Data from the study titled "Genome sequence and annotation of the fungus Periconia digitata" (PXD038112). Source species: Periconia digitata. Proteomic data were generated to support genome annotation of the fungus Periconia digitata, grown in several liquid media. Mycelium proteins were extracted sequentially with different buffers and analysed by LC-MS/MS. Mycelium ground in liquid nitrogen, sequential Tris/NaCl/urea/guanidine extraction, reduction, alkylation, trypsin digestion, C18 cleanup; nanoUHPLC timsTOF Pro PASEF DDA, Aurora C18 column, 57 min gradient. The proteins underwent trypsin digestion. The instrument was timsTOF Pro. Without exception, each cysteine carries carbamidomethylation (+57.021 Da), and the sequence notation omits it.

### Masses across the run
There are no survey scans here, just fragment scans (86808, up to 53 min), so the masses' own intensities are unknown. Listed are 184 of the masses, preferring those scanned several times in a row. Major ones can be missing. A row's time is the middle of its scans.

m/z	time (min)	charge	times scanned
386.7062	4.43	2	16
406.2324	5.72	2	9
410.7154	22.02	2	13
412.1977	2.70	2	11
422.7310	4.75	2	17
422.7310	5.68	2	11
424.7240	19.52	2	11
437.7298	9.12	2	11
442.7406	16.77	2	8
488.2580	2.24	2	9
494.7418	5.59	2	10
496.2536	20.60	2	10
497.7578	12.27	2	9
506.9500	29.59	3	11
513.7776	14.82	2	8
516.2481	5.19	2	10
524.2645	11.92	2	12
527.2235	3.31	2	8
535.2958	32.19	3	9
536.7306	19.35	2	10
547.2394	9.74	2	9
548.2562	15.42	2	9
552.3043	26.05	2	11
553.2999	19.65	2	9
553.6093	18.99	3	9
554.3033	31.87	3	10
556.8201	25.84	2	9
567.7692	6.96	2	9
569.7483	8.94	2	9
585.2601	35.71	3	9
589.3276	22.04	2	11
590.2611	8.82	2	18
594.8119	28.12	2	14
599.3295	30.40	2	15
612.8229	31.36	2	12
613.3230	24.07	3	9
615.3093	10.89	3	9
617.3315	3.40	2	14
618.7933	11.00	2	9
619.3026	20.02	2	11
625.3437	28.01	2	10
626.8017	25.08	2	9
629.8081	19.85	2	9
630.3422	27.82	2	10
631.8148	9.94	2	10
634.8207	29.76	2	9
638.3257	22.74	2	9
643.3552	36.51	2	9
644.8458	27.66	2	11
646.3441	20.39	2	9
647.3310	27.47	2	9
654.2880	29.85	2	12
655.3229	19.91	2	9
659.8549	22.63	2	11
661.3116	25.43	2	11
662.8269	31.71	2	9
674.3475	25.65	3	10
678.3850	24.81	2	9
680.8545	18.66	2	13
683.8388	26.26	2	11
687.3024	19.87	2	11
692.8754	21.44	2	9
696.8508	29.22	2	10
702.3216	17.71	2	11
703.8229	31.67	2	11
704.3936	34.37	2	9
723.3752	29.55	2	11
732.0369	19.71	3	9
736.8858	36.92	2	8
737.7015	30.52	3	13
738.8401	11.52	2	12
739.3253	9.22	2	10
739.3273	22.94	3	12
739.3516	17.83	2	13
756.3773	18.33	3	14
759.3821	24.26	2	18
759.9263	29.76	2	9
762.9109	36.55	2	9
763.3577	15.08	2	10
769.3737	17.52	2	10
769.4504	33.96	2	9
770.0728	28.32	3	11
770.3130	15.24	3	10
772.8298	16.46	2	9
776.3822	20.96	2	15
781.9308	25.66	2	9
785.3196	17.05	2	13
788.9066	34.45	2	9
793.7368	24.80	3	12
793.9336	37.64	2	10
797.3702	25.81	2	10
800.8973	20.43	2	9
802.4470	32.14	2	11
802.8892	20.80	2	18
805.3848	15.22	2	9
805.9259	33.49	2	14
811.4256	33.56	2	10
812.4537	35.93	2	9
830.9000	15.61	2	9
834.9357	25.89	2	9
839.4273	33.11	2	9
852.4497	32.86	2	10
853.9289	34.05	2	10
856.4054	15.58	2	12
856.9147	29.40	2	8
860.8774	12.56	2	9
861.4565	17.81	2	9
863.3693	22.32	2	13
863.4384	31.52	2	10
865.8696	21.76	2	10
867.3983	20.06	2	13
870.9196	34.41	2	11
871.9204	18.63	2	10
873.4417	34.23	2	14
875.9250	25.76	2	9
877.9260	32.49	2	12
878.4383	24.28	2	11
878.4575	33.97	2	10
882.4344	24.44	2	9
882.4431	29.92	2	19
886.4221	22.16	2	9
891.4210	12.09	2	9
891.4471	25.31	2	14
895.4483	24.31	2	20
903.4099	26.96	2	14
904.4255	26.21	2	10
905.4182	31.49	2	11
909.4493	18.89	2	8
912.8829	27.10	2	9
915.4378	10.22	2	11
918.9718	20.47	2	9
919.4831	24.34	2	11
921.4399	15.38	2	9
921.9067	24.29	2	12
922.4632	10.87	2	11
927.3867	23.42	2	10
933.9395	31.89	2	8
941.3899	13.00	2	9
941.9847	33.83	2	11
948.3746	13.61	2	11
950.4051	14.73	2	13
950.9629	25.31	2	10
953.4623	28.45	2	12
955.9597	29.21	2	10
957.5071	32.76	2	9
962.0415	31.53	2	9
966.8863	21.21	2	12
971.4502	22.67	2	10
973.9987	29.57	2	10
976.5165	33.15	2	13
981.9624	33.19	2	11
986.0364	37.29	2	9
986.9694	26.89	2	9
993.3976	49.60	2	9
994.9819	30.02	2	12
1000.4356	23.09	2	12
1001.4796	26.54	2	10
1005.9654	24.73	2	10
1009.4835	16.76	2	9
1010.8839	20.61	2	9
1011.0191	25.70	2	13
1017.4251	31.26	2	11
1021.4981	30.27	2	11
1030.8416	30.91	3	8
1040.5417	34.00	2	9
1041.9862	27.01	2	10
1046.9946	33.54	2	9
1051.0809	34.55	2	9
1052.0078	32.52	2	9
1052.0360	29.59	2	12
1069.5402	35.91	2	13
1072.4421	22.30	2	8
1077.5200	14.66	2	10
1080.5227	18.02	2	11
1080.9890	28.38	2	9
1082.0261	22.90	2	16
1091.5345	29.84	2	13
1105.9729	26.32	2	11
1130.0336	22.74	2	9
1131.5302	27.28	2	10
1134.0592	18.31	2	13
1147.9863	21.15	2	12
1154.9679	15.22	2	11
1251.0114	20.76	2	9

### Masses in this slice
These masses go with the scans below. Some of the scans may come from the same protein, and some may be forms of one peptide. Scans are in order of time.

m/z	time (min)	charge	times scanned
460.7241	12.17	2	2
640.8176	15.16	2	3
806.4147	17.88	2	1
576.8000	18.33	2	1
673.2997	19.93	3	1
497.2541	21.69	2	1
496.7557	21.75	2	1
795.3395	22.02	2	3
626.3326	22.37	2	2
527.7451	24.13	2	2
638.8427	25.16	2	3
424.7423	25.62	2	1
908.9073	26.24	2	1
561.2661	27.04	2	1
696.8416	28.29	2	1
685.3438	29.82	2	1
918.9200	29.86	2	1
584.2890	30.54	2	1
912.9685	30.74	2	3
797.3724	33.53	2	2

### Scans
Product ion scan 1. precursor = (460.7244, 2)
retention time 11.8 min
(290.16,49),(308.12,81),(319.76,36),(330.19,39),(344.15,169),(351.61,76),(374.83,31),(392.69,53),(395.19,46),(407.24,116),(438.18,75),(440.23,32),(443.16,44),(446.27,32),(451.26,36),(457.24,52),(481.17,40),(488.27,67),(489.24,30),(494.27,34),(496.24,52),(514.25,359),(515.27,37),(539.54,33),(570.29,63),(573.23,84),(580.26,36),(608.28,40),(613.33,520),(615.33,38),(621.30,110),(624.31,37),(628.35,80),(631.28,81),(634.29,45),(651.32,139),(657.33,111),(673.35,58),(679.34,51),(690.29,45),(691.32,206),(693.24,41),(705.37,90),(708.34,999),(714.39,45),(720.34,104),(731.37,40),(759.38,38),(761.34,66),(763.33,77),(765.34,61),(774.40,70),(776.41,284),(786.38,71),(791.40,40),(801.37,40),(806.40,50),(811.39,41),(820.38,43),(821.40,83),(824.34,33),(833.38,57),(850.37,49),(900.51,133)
Peak assignments:
- y3+ +HST, 344.15
- y4+ +I, 457.24
- y5+ +G, 514.25
- y6+ +V, 613.33
- y7+ +Y, 776.41
- b3+ +GSY, 308.12
- b8+, 801.37
- y5-H2O+, 496.24
- int(VGIH), 407.24
Peptide: GSYVGIHST [0.99]
Source protein: ATP-dependent RNA helicase SUB2 (PDIGIT_LOCUS12534, A0A9W4URC6)

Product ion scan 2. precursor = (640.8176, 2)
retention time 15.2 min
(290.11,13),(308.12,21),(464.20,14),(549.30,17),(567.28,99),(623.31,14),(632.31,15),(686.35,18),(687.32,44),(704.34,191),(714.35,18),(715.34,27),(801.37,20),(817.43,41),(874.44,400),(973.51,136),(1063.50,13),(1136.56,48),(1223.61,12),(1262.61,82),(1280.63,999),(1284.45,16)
Relative to scan 1, this peptide measures about 360.19 Da heavier. Shared peaks include scan 1's b3+. Moved by the same mass: scan 1's y3+ to 704.34 (y6+ here), y4+ to 817.43 (y7+ here), y5+ to 874.44 (y8+ here), y6+ to 973.51 (y9+ here).
Peak assignments:
- y5+, 567.28
- y6+ +H, 704.34
- y7+ +I, 817.43
- y8+ +G, 874.44
- y9+ +V, 973.51
- y11+ +SY, 1223.61
- b3+ +GSY, 308.12
- b7+, 714.35
- y6-NH3+, 687.32
- b3-H2O+, 290.11
- a7+, 686.35
- precursor-NH3++, 632.31
- precursor+, 1280.63
Peptide: GSYVGIHSTGFR [0.99]
Source protein: ATP-dependent RNA helicase SUB2 (PDIGIT_LOCUS12534, A0A9W4URC6)

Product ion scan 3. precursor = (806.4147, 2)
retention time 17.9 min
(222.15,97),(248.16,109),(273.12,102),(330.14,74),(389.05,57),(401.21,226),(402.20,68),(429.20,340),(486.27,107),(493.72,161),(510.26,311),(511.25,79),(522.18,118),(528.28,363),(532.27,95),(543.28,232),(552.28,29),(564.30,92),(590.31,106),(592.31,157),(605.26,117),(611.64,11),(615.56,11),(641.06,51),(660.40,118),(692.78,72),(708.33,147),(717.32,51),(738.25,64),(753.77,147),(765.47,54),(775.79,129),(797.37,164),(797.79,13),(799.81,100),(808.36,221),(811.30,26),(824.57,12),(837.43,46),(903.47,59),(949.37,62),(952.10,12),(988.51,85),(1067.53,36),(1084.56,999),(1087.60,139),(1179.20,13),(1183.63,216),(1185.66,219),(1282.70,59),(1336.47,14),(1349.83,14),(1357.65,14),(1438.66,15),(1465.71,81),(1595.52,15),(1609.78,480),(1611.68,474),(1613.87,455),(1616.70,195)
Peak assignments:
- y2+ +TK, 248.16
- y5+ +VNE, 590.31
- y11+, 1084.56
- y12+ +V, 1183.63
- y12++, 592.31
- y13+ +V, 1282.70
- b3+ +SAN, 273.12
- b4+ +G, 330.14
- b5+ +V, 429.20
- b6+ +V, 528.28
- b16+, 1465.71
- y8-H2O++, 401.21
- y11-NH3+, 1067.53
- b6-H2O+, 510.26
- b6-NH3+, 511.25
Peptide: SANGVVPAPTGAVNETK [0.90]
Source protein: adenosylmethionine decarboxylase (PDIGIT_LOCUS2643, A0A9W4XR31)

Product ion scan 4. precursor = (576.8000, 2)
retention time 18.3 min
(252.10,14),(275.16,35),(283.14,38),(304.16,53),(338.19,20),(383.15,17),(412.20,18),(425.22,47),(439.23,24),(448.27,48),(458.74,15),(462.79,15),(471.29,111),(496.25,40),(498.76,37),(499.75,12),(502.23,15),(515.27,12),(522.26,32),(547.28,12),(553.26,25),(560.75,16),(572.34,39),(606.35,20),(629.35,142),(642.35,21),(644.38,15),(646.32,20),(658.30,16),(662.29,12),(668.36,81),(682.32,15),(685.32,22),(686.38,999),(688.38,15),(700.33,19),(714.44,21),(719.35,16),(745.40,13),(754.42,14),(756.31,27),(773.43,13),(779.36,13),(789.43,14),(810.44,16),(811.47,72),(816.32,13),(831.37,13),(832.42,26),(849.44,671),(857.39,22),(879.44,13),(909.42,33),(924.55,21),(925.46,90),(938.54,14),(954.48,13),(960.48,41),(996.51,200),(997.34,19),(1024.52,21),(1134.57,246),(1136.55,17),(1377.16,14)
Peak assignments:
- y4+, 471.29
- y5+ +T, 572.34
- y6+ +G, 629.35
- y7+ +G, 686.38
- y8+ +Y, 849.44
- y8++, 425.22
- y9+ +F, 996.51
- y9++, 498.76
- b3+ +GVF, 304.16
- b8+, 779.36
- y7-H2O+, 668.36
Peptide: GVFYGGTPVQK [0.99]
Source protein: ATP-dependent RNA helicase SUB2 (PDIGIT_LOCUS12534, A0A9W4URC6)

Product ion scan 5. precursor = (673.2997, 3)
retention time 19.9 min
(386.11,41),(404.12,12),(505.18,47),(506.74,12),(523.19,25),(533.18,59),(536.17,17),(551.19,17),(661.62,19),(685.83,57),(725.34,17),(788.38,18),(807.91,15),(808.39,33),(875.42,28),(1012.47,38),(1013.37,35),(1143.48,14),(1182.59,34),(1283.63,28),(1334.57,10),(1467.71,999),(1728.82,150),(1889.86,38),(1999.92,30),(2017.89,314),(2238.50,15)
Peak assignments:
- y7+, 788.38
- y8+ +S, 875.42
- y9+ +H, 1012.47
- y9++, 506.74
- y11+ +AV, 1182.59
- y12+ +T, 1283.63
- y13++ +S, 685.83
- y14+ +P, 1467.71
- y16+ +NF, 1728.82
- b3+ +ECN, 404.12
- b4+ +F, 551.19
- b10+, 1143.48
- y14-H2O++, 725.34
- b3-H2O+, 386.11
- b4-H2O+, 533.18
- a4+, 523.19
- precursor+, 2017.89
Peptide: ECNFPSTAVHSGIDQAER [0.99]
Source protein: ATP-dependent RNA helicase SUB2 (PDIGIT_LOCUS12534, A0A9W4URC6)

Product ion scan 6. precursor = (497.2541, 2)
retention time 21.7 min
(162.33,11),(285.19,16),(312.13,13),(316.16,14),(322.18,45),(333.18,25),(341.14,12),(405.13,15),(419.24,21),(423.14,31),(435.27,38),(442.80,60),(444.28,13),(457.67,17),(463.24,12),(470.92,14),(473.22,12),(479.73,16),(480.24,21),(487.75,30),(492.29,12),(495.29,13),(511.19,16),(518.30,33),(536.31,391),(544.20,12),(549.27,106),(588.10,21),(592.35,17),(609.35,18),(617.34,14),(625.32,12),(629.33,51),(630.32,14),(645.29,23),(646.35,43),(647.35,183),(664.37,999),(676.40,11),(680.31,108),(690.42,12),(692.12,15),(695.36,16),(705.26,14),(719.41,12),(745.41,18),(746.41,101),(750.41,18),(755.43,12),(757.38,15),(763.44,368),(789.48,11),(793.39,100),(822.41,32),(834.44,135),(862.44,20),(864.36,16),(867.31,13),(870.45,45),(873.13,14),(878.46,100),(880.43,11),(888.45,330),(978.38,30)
Peak assignments:
- y2+ +FR, 322.18
- y3+ +I, 435.27
- y4+ +T, 536.31
- y5+ +Q, 664.37
- y6+ +V, 763.44
- y7+ +D, 878.46
- y5-H2O+, 646.35
- y5-NH3+, 647.35
- y6-NH3+, 746.41
- precursor-H2O++, 487.75
Peptide: NDVQTIFR via the M+1 peak [0.70]; alternatively N[Deamidated]DVQTIFR [0.30]
Deamidation and a 13C precursor both add about 1 Da.
Source protein: ATP-dependent RNA helicase SUB2 (PDIGIT_LOCUS12534, A0A9W4URC6)

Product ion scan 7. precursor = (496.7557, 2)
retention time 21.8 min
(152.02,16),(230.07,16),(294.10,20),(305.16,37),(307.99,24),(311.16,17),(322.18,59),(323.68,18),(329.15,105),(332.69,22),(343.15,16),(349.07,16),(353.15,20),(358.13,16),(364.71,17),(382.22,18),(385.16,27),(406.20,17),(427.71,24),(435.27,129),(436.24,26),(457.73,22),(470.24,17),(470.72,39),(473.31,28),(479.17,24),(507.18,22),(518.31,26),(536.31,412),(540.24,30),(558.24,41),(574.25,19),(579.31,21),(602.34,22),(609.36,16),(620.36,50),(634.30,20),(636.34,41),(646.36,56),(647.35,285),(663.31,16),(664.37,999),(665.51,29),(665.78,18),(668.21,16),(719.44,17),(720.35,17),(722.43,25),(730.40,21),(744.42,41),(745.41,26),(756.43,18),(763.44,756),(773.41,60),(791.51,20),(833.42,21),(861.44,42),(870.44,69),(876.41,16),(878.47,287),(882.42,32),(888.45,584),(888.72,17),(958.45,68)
Peak assignments:
- y2+ +FR, 322.18
- y3+ +I, 435.27
- y4+ +T, 536.31
- y5+ +Q, 664.37
- y5++, 332.69
- y6+ +V, 763.44
- y6++, 382.22
- y7+ +D, 878.47
- b2+ +ND, 230.07
- b5+ +VQT, 558.24
- y2-NH3+, 305.16
- y4-H2O+, 518.31
- y5-H2O+, 646.36
- y5-NH3+, 647.35
- y5-H2O++, 323.68
- y7-NH3+, 861.44
- b5-H2O+, 540.24
Peptide: NDVQTIFR [0.99]
Source protein: ATP-dependent RNA helicase SUB2 (PDIGIT_LOCUS12534, A0A9W4URC6)

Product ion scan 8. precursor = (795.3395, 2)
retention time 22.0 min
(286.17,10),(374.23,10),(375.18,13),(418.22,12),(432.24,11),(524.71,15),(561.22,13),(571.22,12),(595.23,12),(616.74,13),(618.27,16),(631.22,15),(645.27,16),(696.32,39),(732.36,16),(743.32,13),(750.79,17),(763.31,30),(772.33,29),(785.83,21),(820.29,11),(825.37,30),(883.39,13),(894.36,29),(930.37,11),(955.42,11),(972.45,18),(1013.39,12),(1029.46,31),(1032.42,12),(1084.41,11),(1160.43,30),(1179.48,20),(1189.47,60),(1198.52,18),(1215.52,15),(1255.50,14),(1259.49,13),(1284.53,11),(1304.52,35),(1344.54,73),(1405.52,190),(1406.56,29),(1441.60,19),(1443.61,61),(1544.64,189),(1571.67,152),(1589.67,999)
Peak assignments:
- y3+ +EVQ, 375.18
- y6+ +HPS, 696.32
- y7+ +E, 825.37
- y8+ +F, 972.45
- y9+ +G, 1029.46
- y10+ +C, 1189.47
- y11+ +D, 1304.52
- b3+ +AIT, 286.17
- b5+ +DC, 561.22
- b8+ +GFE, 894.36
- b11+ +HPS, 1215.52
- b12+ +E, 1344.54
- b13+ +V, 1443.61
- y8-NH3+, 955.42
- precursor+, 1589.67
Peptide: AITDCGFEHPSEVQ [0.99]
Source protein: ATP-dependent RNA helicase SUB2 (PDIGIT_LOCUS12534, A0A9W4URC6)

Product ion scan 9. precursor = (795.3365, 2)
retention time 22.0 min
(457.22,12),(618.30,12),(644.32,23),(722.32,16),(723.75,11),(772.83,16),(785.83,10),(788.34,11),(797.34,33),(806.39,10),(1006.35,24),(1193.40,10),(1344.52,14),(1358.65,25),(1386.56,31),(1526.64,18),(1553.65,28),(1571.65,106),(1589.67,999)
Peak assignments:
- b13++, 722.32
Peptide: AITDCGFEHPSEVQ [0.45]
Source protein: ATP-dependent RNA helicase SUB2 (PDIGIT_LOCUS12534, A0A9W4URC6), if the peptide is right

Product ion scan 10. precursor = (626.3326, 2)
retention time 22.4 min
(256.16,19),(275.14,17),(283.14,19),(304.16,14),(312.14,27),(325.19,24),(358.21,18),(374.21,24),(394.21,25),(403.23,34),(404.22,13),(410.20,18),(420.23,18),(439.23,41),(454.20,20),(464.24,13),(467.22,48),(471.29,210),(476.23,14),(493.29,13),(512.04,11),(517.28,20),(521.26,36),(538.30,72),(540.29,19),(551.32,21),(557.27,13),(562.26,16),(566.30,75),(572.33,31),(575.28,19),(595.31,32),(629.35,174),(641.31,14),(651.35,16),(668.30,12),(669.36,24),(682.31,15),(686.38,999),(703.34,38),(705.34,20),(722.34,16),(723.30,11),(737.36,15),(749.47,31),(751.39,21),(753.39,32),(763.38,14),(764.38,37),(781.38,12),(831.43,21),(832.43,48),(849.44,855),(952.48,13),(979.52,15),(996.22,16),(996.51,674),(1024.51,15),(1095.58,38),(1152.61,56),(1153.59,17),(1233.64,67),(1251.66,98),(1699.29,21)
Compared with scan 4, the neutral mass is about 99.07 Da heavier. Shared peaks include that scan's y4+, y5+, y6+, y7+, y8+ and y9+. Moved by the same mass: scan 4's b3+ to 403.23 (b4+ here).
Peak assignments:
- y4+, 471.29
- y5+ +T, 572.33
- y6+ +G, 629.35
- y7+ +G, 686.38
- y8+ +Y, 849.44
- y9+ +F, 996.51
- y10+ +V, 1095.58
- y11+ +G, 1152.61
- b3+ +VGV, 256.16
- b4+ +F, 403.23
- b5+ +Y, 566.30
- b8+ +GGT, 781.38
- y8-H2O+, 831.43
- b8-H2O+, 763.38
- a5+, 538.30
- a8+, 753.39
- int(GVF), 304.16
- int(PVQ), 325.19
- int(VFY), 410.20
- int(GVFY), 467.22
Peptide: VGVFYGGTPVQK [0.99]
Source protein: ATP-dependent RNA helicase SUB2 (PDIGIT_LOCUS12534, A0A9W4URC6)

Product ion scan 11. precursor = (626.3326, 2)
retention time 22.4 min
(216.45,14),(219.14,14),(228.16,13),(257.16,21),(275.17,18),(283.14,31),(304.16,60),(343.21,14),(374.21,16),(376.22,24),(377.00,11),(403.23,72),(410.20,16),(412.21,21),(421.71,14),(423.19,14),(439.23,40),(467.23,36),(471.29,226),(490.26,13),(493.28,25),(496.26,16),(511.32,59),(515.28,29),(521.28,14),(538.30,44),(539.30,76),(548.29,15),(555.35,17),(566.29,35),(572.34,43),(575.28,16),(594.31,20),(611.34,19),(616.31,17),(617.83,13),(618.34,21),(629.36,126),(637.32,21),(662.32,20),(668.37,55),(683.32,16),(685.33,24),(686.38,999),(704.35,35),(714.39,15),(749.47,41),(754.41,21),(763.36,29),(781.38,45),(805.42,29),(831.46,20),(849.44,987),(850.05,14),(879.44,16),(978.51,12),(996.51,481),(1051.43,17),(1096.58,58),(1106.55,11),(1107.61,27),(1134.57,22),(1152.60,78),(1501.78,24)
Same precursor as scan 10 and at about the same time. Shared peaks include scan 10's b8+, y4+, y5+, y6+, y7+, y8+, y9+ and y11+.
Peak assignments:
- y2+ +QK, 275.17
- y4+ +PV, 471.29
- y5+ +T, 572.34
- y6+ +G, 629.36
- y7+ +G, 686.38
- y8+ +Y, 849.44
- y9+ +F, 996.51
- y10++ +V, 548.29
- y11+ +G, 1152.60
- b4+, 403.23
- b5+ +Y, 566.29
- b8+ +GGT, 781.38
- y7-H2O+, 668.37
- b7-H2O+, 662.32
- a5+, 538.30
- int(GVF), 304.16
- int(VFY), 410.20
- int(GVFY), 467.23
Peptide: VGVFYGGTPVQK [0.99]
Source protein: ATP-dependent RNA helicase SUB2 (PDIGIT_LOCUS12534, A0A9W4URC6)

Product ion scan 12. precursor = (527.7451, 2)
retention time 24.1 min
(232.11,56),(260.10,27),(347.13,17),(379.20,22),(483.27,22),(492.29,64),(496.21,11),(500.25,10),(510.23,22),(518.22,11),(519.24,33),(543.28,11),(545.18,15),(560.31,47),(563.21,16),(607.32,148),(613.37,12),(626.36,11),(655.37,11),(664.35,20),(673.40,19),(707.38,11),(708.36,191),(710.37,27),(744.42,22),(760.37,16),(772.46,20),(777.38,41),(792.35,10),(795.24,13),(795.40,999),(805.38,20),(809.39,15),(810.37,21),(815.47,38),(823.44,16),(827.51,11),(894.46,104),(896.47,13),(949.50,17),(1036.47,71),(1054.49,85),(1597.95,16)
Peak assignments:
- y3+ +FGR, 379.20
- y4+ +I, 492.29
- y5+ +D, 607.32
- y6+ +T, 708.36
- y7+ +S, 795.40
- y8+ +V, 894.46
- b3+ +CVS, 347.13
- b5+ +TD, 563.21
- y7-H2O+, 777.38
- a2+, 232.11
- precursor-NH3++, 519.24
- precursor+, 1054.49
Peptide: CVSTDIFGR [0.99]
Source protein: ATP-dependent RNA helicase SUB2 (PDIGIT_LOCUS12534, A0A9W4URC6)

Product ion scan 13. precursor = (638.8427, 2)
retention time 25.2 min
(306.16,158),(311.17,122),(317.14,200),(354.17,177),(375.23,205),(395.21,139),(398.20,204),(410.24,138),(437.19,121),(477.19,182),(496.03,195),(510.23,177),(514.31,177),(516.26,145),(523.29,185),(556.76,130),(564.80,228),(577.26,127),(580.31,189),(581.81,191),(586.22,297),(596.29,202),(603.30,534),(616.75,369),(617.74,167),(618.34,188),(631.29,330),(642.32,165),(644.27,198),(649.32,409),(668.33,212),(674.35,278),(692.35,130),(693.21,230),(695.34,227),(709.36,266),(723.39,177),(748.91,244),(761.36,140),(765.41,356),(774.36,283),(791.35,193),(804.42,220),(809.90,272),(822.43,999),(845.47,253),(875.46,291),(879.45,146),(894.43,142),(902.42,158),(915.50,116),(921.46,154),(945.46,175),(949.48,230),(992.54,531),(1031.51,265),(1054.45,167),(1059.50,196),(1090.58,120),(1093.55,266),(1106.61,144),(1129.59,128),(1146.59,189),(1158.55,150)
Peak assignments:
- y6+, 618.34
- y7+ +F, 765.41
- y8+ +G, 822.43
- y10+ +GL, 992.54
- b11+, 1031.51
- y8-H2O+, 804.42
- y12-H2O++, 580.31
- b7-NH3+, 642.32
Peptide: VANGLGFESGVVK [0.85]
Source protein: 6-phosphogluconate dehydrogenase NADP-binding domain-containing protein (PDIGIT_LOCUS609, A0A9W4U233)

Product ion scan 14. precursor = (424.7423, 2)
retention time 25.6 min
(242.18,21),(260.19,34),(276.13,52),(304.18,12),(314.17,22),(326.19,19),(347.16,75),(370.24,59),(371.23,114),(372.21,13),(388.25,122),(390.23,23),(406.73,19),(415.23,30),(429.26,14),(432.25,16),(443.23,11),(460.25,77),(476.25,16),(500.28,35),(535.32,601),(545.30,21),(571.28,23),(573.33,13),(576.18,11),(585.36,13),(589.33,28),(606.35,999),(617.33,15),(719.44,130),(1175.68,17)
Peak assignments:
- y2+ +IK, 260.19
- y3+ +Q, 388.25
- y4+ +F, 535.32
- y5+ +A, 606.35
- y6+ +L, 719.44
- b3+ +ELA, 314.17
- y2-H2O+, 242.18
- y3-H2O+, 370.24
- y3-NH3+, 371.23
- y5-NH3+, 589.33
- b4-H2O+, 443.23
- b5-H2O+, 571.28
- int(FQ), 276.13
- int(LAFQ), 460.25
Peptide: ELAFQIK [0.98]
Source protein: ATP-dependent RNA helicase SUB2 (PDIGIT_LOCUS12534, A0A9W4URC6)

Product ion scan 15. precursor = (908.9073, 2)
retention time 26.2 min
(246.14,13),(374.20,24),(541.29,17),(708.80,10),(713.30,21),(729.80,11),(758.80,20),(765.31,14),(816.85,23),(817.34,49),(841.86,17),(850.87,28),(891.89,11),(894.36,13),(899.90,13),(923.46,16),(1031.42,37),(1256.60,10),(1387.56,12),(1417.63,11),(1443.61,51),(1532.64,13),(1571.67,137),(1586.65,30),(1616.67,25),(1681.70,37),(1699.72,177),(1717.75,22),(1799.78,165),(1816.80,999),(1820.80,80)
Relative to scan 8, this peptide measures about 227.14 Da heavier. Shared peaks include that scan's b8+ and b13+. Moved by the same mass: scan 8's b12+ to 1571.67 (b14+ here), y6+ to 923.46 (y8+ here).
Peak assignments:
- y3+ +QQV, 374.20
- y8+, 923.46
- y12++, 708.80
- y14++ +TD, 816.85
- b7+, 765.31
- b8+ +E, 894.36
- b9+ +H, 1031.42
- b13+, 1443.61
- b14+ +Q, 1571.67
- b15+ +Q, 1699.72
- b13-H2O++, 713.30
- b15-H2O+, 1681.70
- b15-NH3++, 841.86
- precursor-H2O++, 899.90
- precursor+, 1816.80
Peptide: AITDCGFEHPSEVQQV [0.99]
Source protein: ATP-dependent RNA helicase SUB2 (PDIGIT_LOCUS12534, A0A9W4URC6)

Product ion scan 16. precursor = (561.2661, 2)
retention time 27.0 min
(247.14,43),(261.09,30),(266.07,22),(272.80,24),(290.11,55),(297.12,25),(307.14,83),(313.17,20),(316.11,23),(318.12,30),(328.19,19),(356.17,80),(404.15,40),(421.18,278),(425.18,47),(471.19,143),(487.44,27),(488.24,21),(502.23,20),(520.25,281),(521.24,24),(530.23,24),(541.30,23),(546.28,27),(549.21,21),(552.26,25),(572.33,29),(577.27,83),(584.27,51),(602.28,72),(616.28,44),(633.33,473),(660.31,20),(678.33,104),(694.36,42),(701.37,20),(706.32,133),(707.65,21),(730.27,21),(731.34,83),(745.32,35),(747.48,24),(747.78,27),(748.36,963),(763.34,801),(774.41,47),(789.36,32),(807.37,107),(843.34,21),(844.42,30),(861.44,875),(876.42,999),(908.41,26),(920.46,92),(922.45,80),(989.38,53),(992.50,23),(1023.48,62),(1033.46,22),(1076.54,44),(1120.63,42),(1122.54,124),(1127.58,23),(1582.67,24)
Peak assignments:
- y2+ +CK, 307.14
- y3+ +N, 421.18
- y4+ +V, 520.25
- y5+ +L, 633.33
- y6+ +D, 748.36
- y7+ +L, 861.44
- y8+ +M, 992.50
- b2+ +EM, 261.09
- b5+ +LDL, 602.28
- y2-NH3+, 290.11
- y3-NH3+, 404.15
- y6-NH3+, 731.34
- y7-NH3+, 844.42
- y8-NH3++, 488.24
- b3-H2O+, 356.17
- b4-H2O+, 471.19
- b5-H2O+, 584.27
- precursor-H2O++, 552.26
- int(DLV), 328.19
Peptide: EMLDLVNCK [0.99]
Source protein: adenosylmethionine decarboxylase (PDIGIT_LOCUS2643, A0A9W4XR31)
Probably mixed in: VFLGEELCR (2+), giving b2+ 247.14, y4+ 577.27, y5+ 706.32, y6+ 763.34, y7+ 876.42, y8+ 1023.48

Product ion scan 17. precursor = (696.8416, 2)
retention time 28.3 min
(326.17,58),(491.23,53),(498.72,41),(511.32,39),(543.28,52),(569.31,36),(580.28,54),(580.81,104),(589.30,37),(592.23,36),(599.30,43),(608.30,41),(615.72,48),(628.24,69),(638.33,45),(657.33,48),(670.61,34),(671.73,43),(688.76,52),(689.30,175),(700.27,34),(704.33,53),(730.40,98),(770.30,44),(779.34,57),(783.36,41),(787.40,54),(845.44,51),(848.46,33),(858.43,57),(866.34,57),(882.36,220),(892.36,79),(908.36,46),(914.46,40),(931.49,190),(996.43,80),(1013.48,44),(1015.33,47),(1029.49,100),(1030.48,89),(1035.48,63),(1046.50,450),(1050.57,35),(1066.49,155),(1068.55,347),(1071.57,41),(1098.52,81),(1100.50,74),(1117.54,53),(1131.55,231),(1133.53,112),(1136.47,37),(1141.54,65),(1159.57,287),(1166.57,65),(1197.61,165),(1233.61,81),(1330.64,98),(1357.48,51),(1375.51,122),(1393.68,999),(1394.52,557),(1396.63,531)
Peak assignments: none made
Peptide: no confident match

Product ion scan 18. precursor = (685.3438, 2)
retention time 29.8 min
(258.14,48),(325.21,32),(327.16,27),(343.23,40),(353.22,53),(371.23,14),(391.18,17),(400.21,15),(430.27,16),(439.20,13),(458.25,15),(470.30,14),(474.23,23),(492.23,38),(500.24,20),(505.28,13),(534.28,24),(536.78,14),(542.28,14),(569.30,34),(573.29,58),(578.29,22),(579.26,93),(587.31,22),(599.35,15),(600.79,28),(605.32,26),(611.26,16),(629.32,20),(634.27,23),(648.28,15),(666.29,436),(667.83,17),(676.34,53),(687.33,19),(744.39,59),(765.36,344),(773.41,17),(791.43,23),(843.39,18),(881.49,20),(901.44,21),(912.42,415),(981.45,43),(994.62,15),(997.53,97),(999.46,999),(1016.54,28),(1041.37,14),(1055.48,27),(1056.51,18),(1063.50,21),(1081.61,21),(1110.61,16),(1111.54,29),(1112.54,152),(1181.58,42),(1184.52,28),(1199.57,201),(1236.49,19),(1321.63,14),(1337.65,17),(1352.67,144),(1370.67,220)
Peak assignments:
- y3+ +EDK, 391.18
- y4+ +T, 492.23
- y5+ +S, 579.26
- y6+ +S, 666.29
- y7+ +V, 765.36
- y8+ +F, 912.42
- y9+ +S, 999.46
- y10+ +I, 1112.54
- y11+ +S, 1199.57
- b3+ +GLS, 258.14
- b4+ +I, 371.23
- b5+ +S, 458.25
- b6+ +F, 605.32
- b8+ +VS, 791.43
- y6-H2O+, 648.28
- y9-H2O+, 981.45
- y11-H2O+, 1181.58
- b4-H2O+, 353.22
- b6-H2O+, 587.31
- b8-H2O+, 773.41
- a4+, 343.23
- precursor-H2O++, 676.34
Peptide: GLSISFVSSTEDK [0.99]
Source protein: ATP-dependent RNA helicase SUB2 (PDIGIT_LOCUS12534, A0A9W4URC6)

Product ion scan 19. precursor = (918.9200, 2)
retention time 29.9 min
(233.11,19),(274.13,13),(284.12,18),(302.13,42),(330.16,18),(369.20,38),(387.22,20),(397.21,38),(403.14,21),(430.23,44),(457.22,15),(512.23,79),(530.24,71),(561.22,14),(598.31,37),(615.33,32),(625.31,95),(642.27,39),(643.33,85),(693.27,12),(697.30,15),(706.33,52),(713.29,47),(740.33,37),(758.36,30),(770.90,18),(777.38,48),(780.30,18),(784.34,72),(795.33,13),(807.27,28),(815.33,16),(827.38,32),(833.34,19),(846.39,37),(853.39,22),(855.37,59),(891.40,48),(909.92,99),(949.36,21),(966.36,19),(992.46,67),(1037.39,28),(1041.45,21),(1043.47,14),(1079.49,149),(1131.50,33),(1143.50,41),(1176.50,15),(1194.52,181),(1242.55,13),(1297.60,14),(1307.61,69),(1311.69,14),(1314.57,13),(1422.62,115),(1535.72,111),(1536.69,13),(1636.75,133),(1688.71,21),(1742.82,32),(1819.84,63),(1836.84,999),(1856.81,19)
Peak assignments:
- y4+, 430.23
- y6+ +FE, 706.33
- y7+ +A, 777.38
- y8+ +N, 891.40
- y9+ +T, 992.46
- y10+ +S, 1079.49
- y11+ +D, 1194.52
- y12+ +L, 1307.61
- y13+ +D, 1422.62
- y14+ +I, 1535.72
- y15+ +T, 1636.75
- b3+ +EAT, 302.13
- b5+ +ID, 530.24
- b6+ +L, 643.33
- b7+ +D, 758.36
- b11+, 1131.50
- y11-H2O+, 1176.50
- b3-H2O+, 284.12
- b4-H2O+, 397.21
- b5-H2O+, 512.23
- b6-H2O+, 625.31
- b7-H2O+, 740.33
- b8-H2O+, 827.38
- a6+, 615.33
- precursor-H2O++, 909.92
- precursor+, 1836.84
- int(TID), 330.16
Peptide: EATIDLDSTNAFEGPEK [0.99]
Source protein: adenosylmethionine decarboxylase (PDIGIT_LOCUS2643, A0A9W4XR31)

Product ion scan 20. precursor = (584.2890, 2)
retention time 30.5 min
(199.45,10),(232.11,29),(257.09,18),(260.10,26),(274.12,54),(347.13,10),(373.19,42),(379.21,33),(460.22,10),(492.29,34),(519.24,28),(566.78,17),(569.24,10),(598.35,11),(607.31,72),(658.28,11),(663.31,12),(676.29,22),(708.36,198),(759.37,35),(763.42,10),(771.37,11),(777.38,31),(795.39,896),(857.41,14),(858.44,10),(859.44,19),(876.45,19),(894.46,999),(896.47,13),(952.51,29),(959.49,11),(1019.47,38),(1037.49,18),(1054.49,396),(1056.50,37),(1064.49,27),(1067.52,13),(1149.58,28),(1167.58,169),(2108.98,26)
Against scan 12, the neutral mass is about 113.09 Da heavier. Shared peaks include that scan's y4+, y5+, y6+, y7+ and y8+. Shifted by that mass: that scan's b5+ to 676.29 (b6+ here).
Peak assignments:
- y4+, 492.29
- y5+ +D, 607.31
- y6+ +T, 708.36
- y7+ +S, 795.39
- y8+ +V, 894.46
- y9+ +C, 1054.49
- b2+ +IC, 274.12
- b3+ +V, 373.19
- b6+ +STD, 676.29
- y7-H2O+, 777.38
- y8-H2O+, 876.45
- b6-H2O+, 658.28
- b7-H2O+, 771.37
- precursor+, 1167.58
- int(CV), 260.10
Peptide: ICVSTDIFGR [0.99]
Source protein: ATP-dependent RNA helicase SUB2 (PDIGIT_LOCUS12534, A0A9W4URC6)

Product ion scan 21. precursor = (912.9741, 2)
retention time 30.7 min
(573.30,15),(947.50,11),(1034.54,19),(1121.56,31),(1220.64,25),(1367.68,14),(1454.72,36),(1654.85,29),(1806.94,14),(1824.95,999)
Relative to scan 18, the neutral mass is about 455.26 Da heavier. Moved by the same mass: scan 18's y4+ to 947.50 (y8+ here), y5+ to 1034.54 (y9+ here), y6+ to 1121.56 (y10+ here), y7+ to 1220.64 (y11+ here), y8+ to 1367.68 (y12+ here).
Peak assignments:
- y8+, 947.50
- y9+ +S, 1034.54
- y10+ +S, 1121.56
- y11+ +V, 1220.64
- y12+ +F, 1367.68
- y13+ +S, 1454.72
- y15+ +SI, 1654.85
- precursor+, 1824.95
Peptide: GLSISFVSSTEDKDVLK [0.90]
Source protein: ATP-dependent RNA helicase SUB2 (PDIGIT_LOCUS12534, A0A9W4URC6)

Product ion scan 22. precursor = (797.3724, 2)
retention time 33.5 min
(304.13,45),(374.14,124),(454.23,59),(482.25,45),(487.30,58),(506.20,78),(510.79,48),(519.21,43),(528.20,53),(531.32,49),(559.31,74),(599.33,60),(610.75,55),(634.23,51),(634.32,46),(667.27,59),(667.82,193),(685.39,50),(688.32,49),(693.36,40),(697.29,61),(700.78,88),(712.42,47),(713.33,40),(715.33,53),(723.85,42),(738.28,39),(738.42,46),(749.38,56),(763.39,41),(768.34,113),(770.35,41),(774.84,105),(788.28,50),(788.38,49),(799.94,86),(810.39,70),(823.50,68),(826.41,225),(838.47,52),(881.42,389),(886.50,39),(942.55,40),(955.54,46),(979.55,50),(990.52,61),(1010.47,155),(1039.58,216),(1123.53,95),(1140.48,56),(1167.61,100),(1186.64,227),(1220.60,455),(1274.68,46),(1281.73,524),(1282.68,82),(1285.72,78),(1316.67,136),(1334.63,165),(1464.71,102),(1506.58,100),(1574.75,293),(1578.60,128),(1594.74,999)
Peak assignments:
- y4+, 506.20
- y6+ +YV, 768.34
- y7+ +I, 881.42
- y8+ +E, 1010.47
- y9+ +L, 1123.53
- y10+ +P, 1220.60
- y11+ +N, 1334.63
- y11++, 667.82
- b3+ +MQN, 374.14
- b6+ +PLE, 713.33
- b7+ +I, 826.41
- precursor-H2O++, 788.38
- int(NPLE), 454.23
Peptide: MQNPLEIYVDDEK [0.99]
Source protein: ATP-dependent RNA helicase SUB2 (PDIGIT_LOCUS12534, A0A9W4URC6)

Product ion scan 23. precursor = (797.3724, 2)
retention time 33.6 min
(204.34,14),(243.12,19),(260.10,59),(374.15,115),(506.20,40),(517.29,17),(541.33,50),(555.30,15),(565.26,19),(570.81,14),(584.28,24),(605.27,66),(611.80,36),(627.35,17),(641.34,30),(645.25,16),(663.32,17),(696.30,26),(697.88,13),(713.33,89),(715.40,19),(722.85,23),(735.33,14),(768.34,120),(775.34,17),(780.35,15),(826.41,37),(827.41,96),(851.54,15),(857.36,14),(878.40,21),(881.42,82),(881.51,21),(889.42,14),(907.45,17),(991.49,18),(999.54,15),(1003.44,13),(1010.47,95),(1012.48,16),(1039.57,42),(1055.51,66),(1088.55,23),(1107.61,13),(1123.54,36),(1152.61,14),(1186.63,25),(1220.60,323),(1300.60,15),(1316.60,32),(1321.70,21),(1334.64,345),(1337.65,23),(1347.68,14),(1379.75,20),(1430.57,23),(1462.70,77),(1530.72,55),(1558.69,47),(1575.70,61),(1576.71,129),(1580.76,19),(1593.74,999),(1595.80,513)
The same precursor as scan 22 and at about the same time. Recurring here: that scan's b7+, y4+, y6+, y7+, y8+, y9+, y10+ and y11+.
Peak assignments:
- y4+, 506.20
- y5+ +V, 605.27
- y6+ +Y, 768.34
- y7+ +I, 881.42
- y8+ +E, 1010.47
- y9+ +L, 1123.54
- y10+ +P, 1220.60
- y11+ +N, 1334.64
- y12+ +Q, 1462.70
- b2+ +MQ, 260.10
- b3+ +N, 374.15
- b5+ +PL, 584.28
- b6+ +E, 713.33
- b7+ +I, 826.41
- b9+ +YV, 1088.55
- y12-H2O++, 722.85
- b6-NH3+, 696.30
- precursor+, 1593.74
- int(PLEIYV), 715.40
Peptide: MQNPLEIYVDDEK [0.99]
Source protein: ATP-dependent RNA helicase SUB2 (PDIGIT_LOCUS12534, A0A9W4URC6)

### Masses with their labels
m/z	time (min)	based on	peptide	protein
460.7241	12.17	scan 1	GSYVGIHST	ATP-dependent RNA helicase SUB2 (A0A9W4URC6)
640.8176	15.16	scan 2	GSYVGIHSTGFR	ATP-dependent RNA helicase SUB2 (A0A9W4URC6)
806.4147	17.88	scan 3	SANGVVPAPTGAVNETK	adenosylmethionine decarboxylase (A0A9W4XR31)
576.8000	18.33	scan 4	GVFYGGTPVQK	ATP-dependent RNA helicase SUB2 (A0A9W4URC6)
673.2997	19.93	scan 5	ECNFPSTAVHSGIDQAER	ATP-dependent RNA helicase SUB2 (A0A9W4URC6)
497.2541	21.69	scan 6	NDVQTIFR via the M+1 peak (uncertain)	ATP-dependent RNA helicase SUB2 (A0A9W4URC6)
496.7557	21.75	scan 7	NDVQTIFR	ATP-dependent RNA helicase SUB2 (A0A9W4URC6)
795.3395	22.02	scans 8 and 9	AITDCGFEHPSEVQ	ATP-dependent RNA helicase SUB2 (A0A9W4URC6)
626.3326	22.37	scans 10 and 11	VGVFYGGTPVQK	ATP-dependent RNA helicase SUB2 (A0A9W4URC6)
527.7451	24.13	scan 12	CVSTDIFGR	ATP-dependent RNA helicase SUB2 (A0A9W4URC6)
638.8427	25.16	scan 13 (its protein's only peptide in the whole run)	VANGLGFESGVVK	6-phosphogluconate dehydrogenase NADP-binding domain-containing protein (A0A9W4U233) (rests on one peptide)
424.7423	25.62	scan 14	ELAFQIK	ATP-dependent RNA helicase SUB2 (A0A9W4URC6)
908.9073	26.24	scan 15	AITDCGFEHPSEVQQV	ATP-dependent RNA helicase SUB2 (A0A9W4URC6)
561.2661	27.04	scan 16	EMLDLVNCK	adenosylmethionine decarboxylase (A0A9W4XR31)
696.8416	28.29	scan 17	not assigned	-
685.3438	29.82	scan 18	GLSISFVSSTEDK	ATP-dependent RNA helicase SUB2 (A0A9W4URC6)
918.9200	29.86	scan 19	EATIDLDSTNAFEGPEK	adenosylmethionine decarboxylase (A0A9W4XR31)
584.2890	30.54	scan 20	ICVSTDIFGR	ATP-dependent RNA helicase SUB2 (A0A9W4URC6)
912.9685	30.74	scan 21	GLSISFVSSTEDKDVLK	ATP-dependent RNA helicase SUB2 (A0A9W4URC6)
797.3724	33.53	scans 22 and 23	MQNPLEIYVDDEK	ATP-dependent RNA helicase SUB2 (A0A9W4URC6)

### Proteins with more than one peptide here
- Scans 1, 2, 4, 5, 6, 7, 8, 10, 11, 12, 14, 15, 18, 20, 21, 22 and 23: 14 peptides of ATP-dependent RNA helicase SUB2 (PDIGIT_LOCUS12534, A0A9W4URC6). These scans cover residues 44-55, 66-81, 133-139, 154-165, 220-227, 254-266, 320-337, 351-360 and 396-412 of its 438 residues. Scan 9 may belong here too.
- Scans 3, 16 and 19: 3 peptides of adenosylmethionine decarboxylase (PDIGIT_LOCUS2643, A0A9W4XR31). These scans cover residues 28-44, 76-84 and 394-410 of its 530 residues.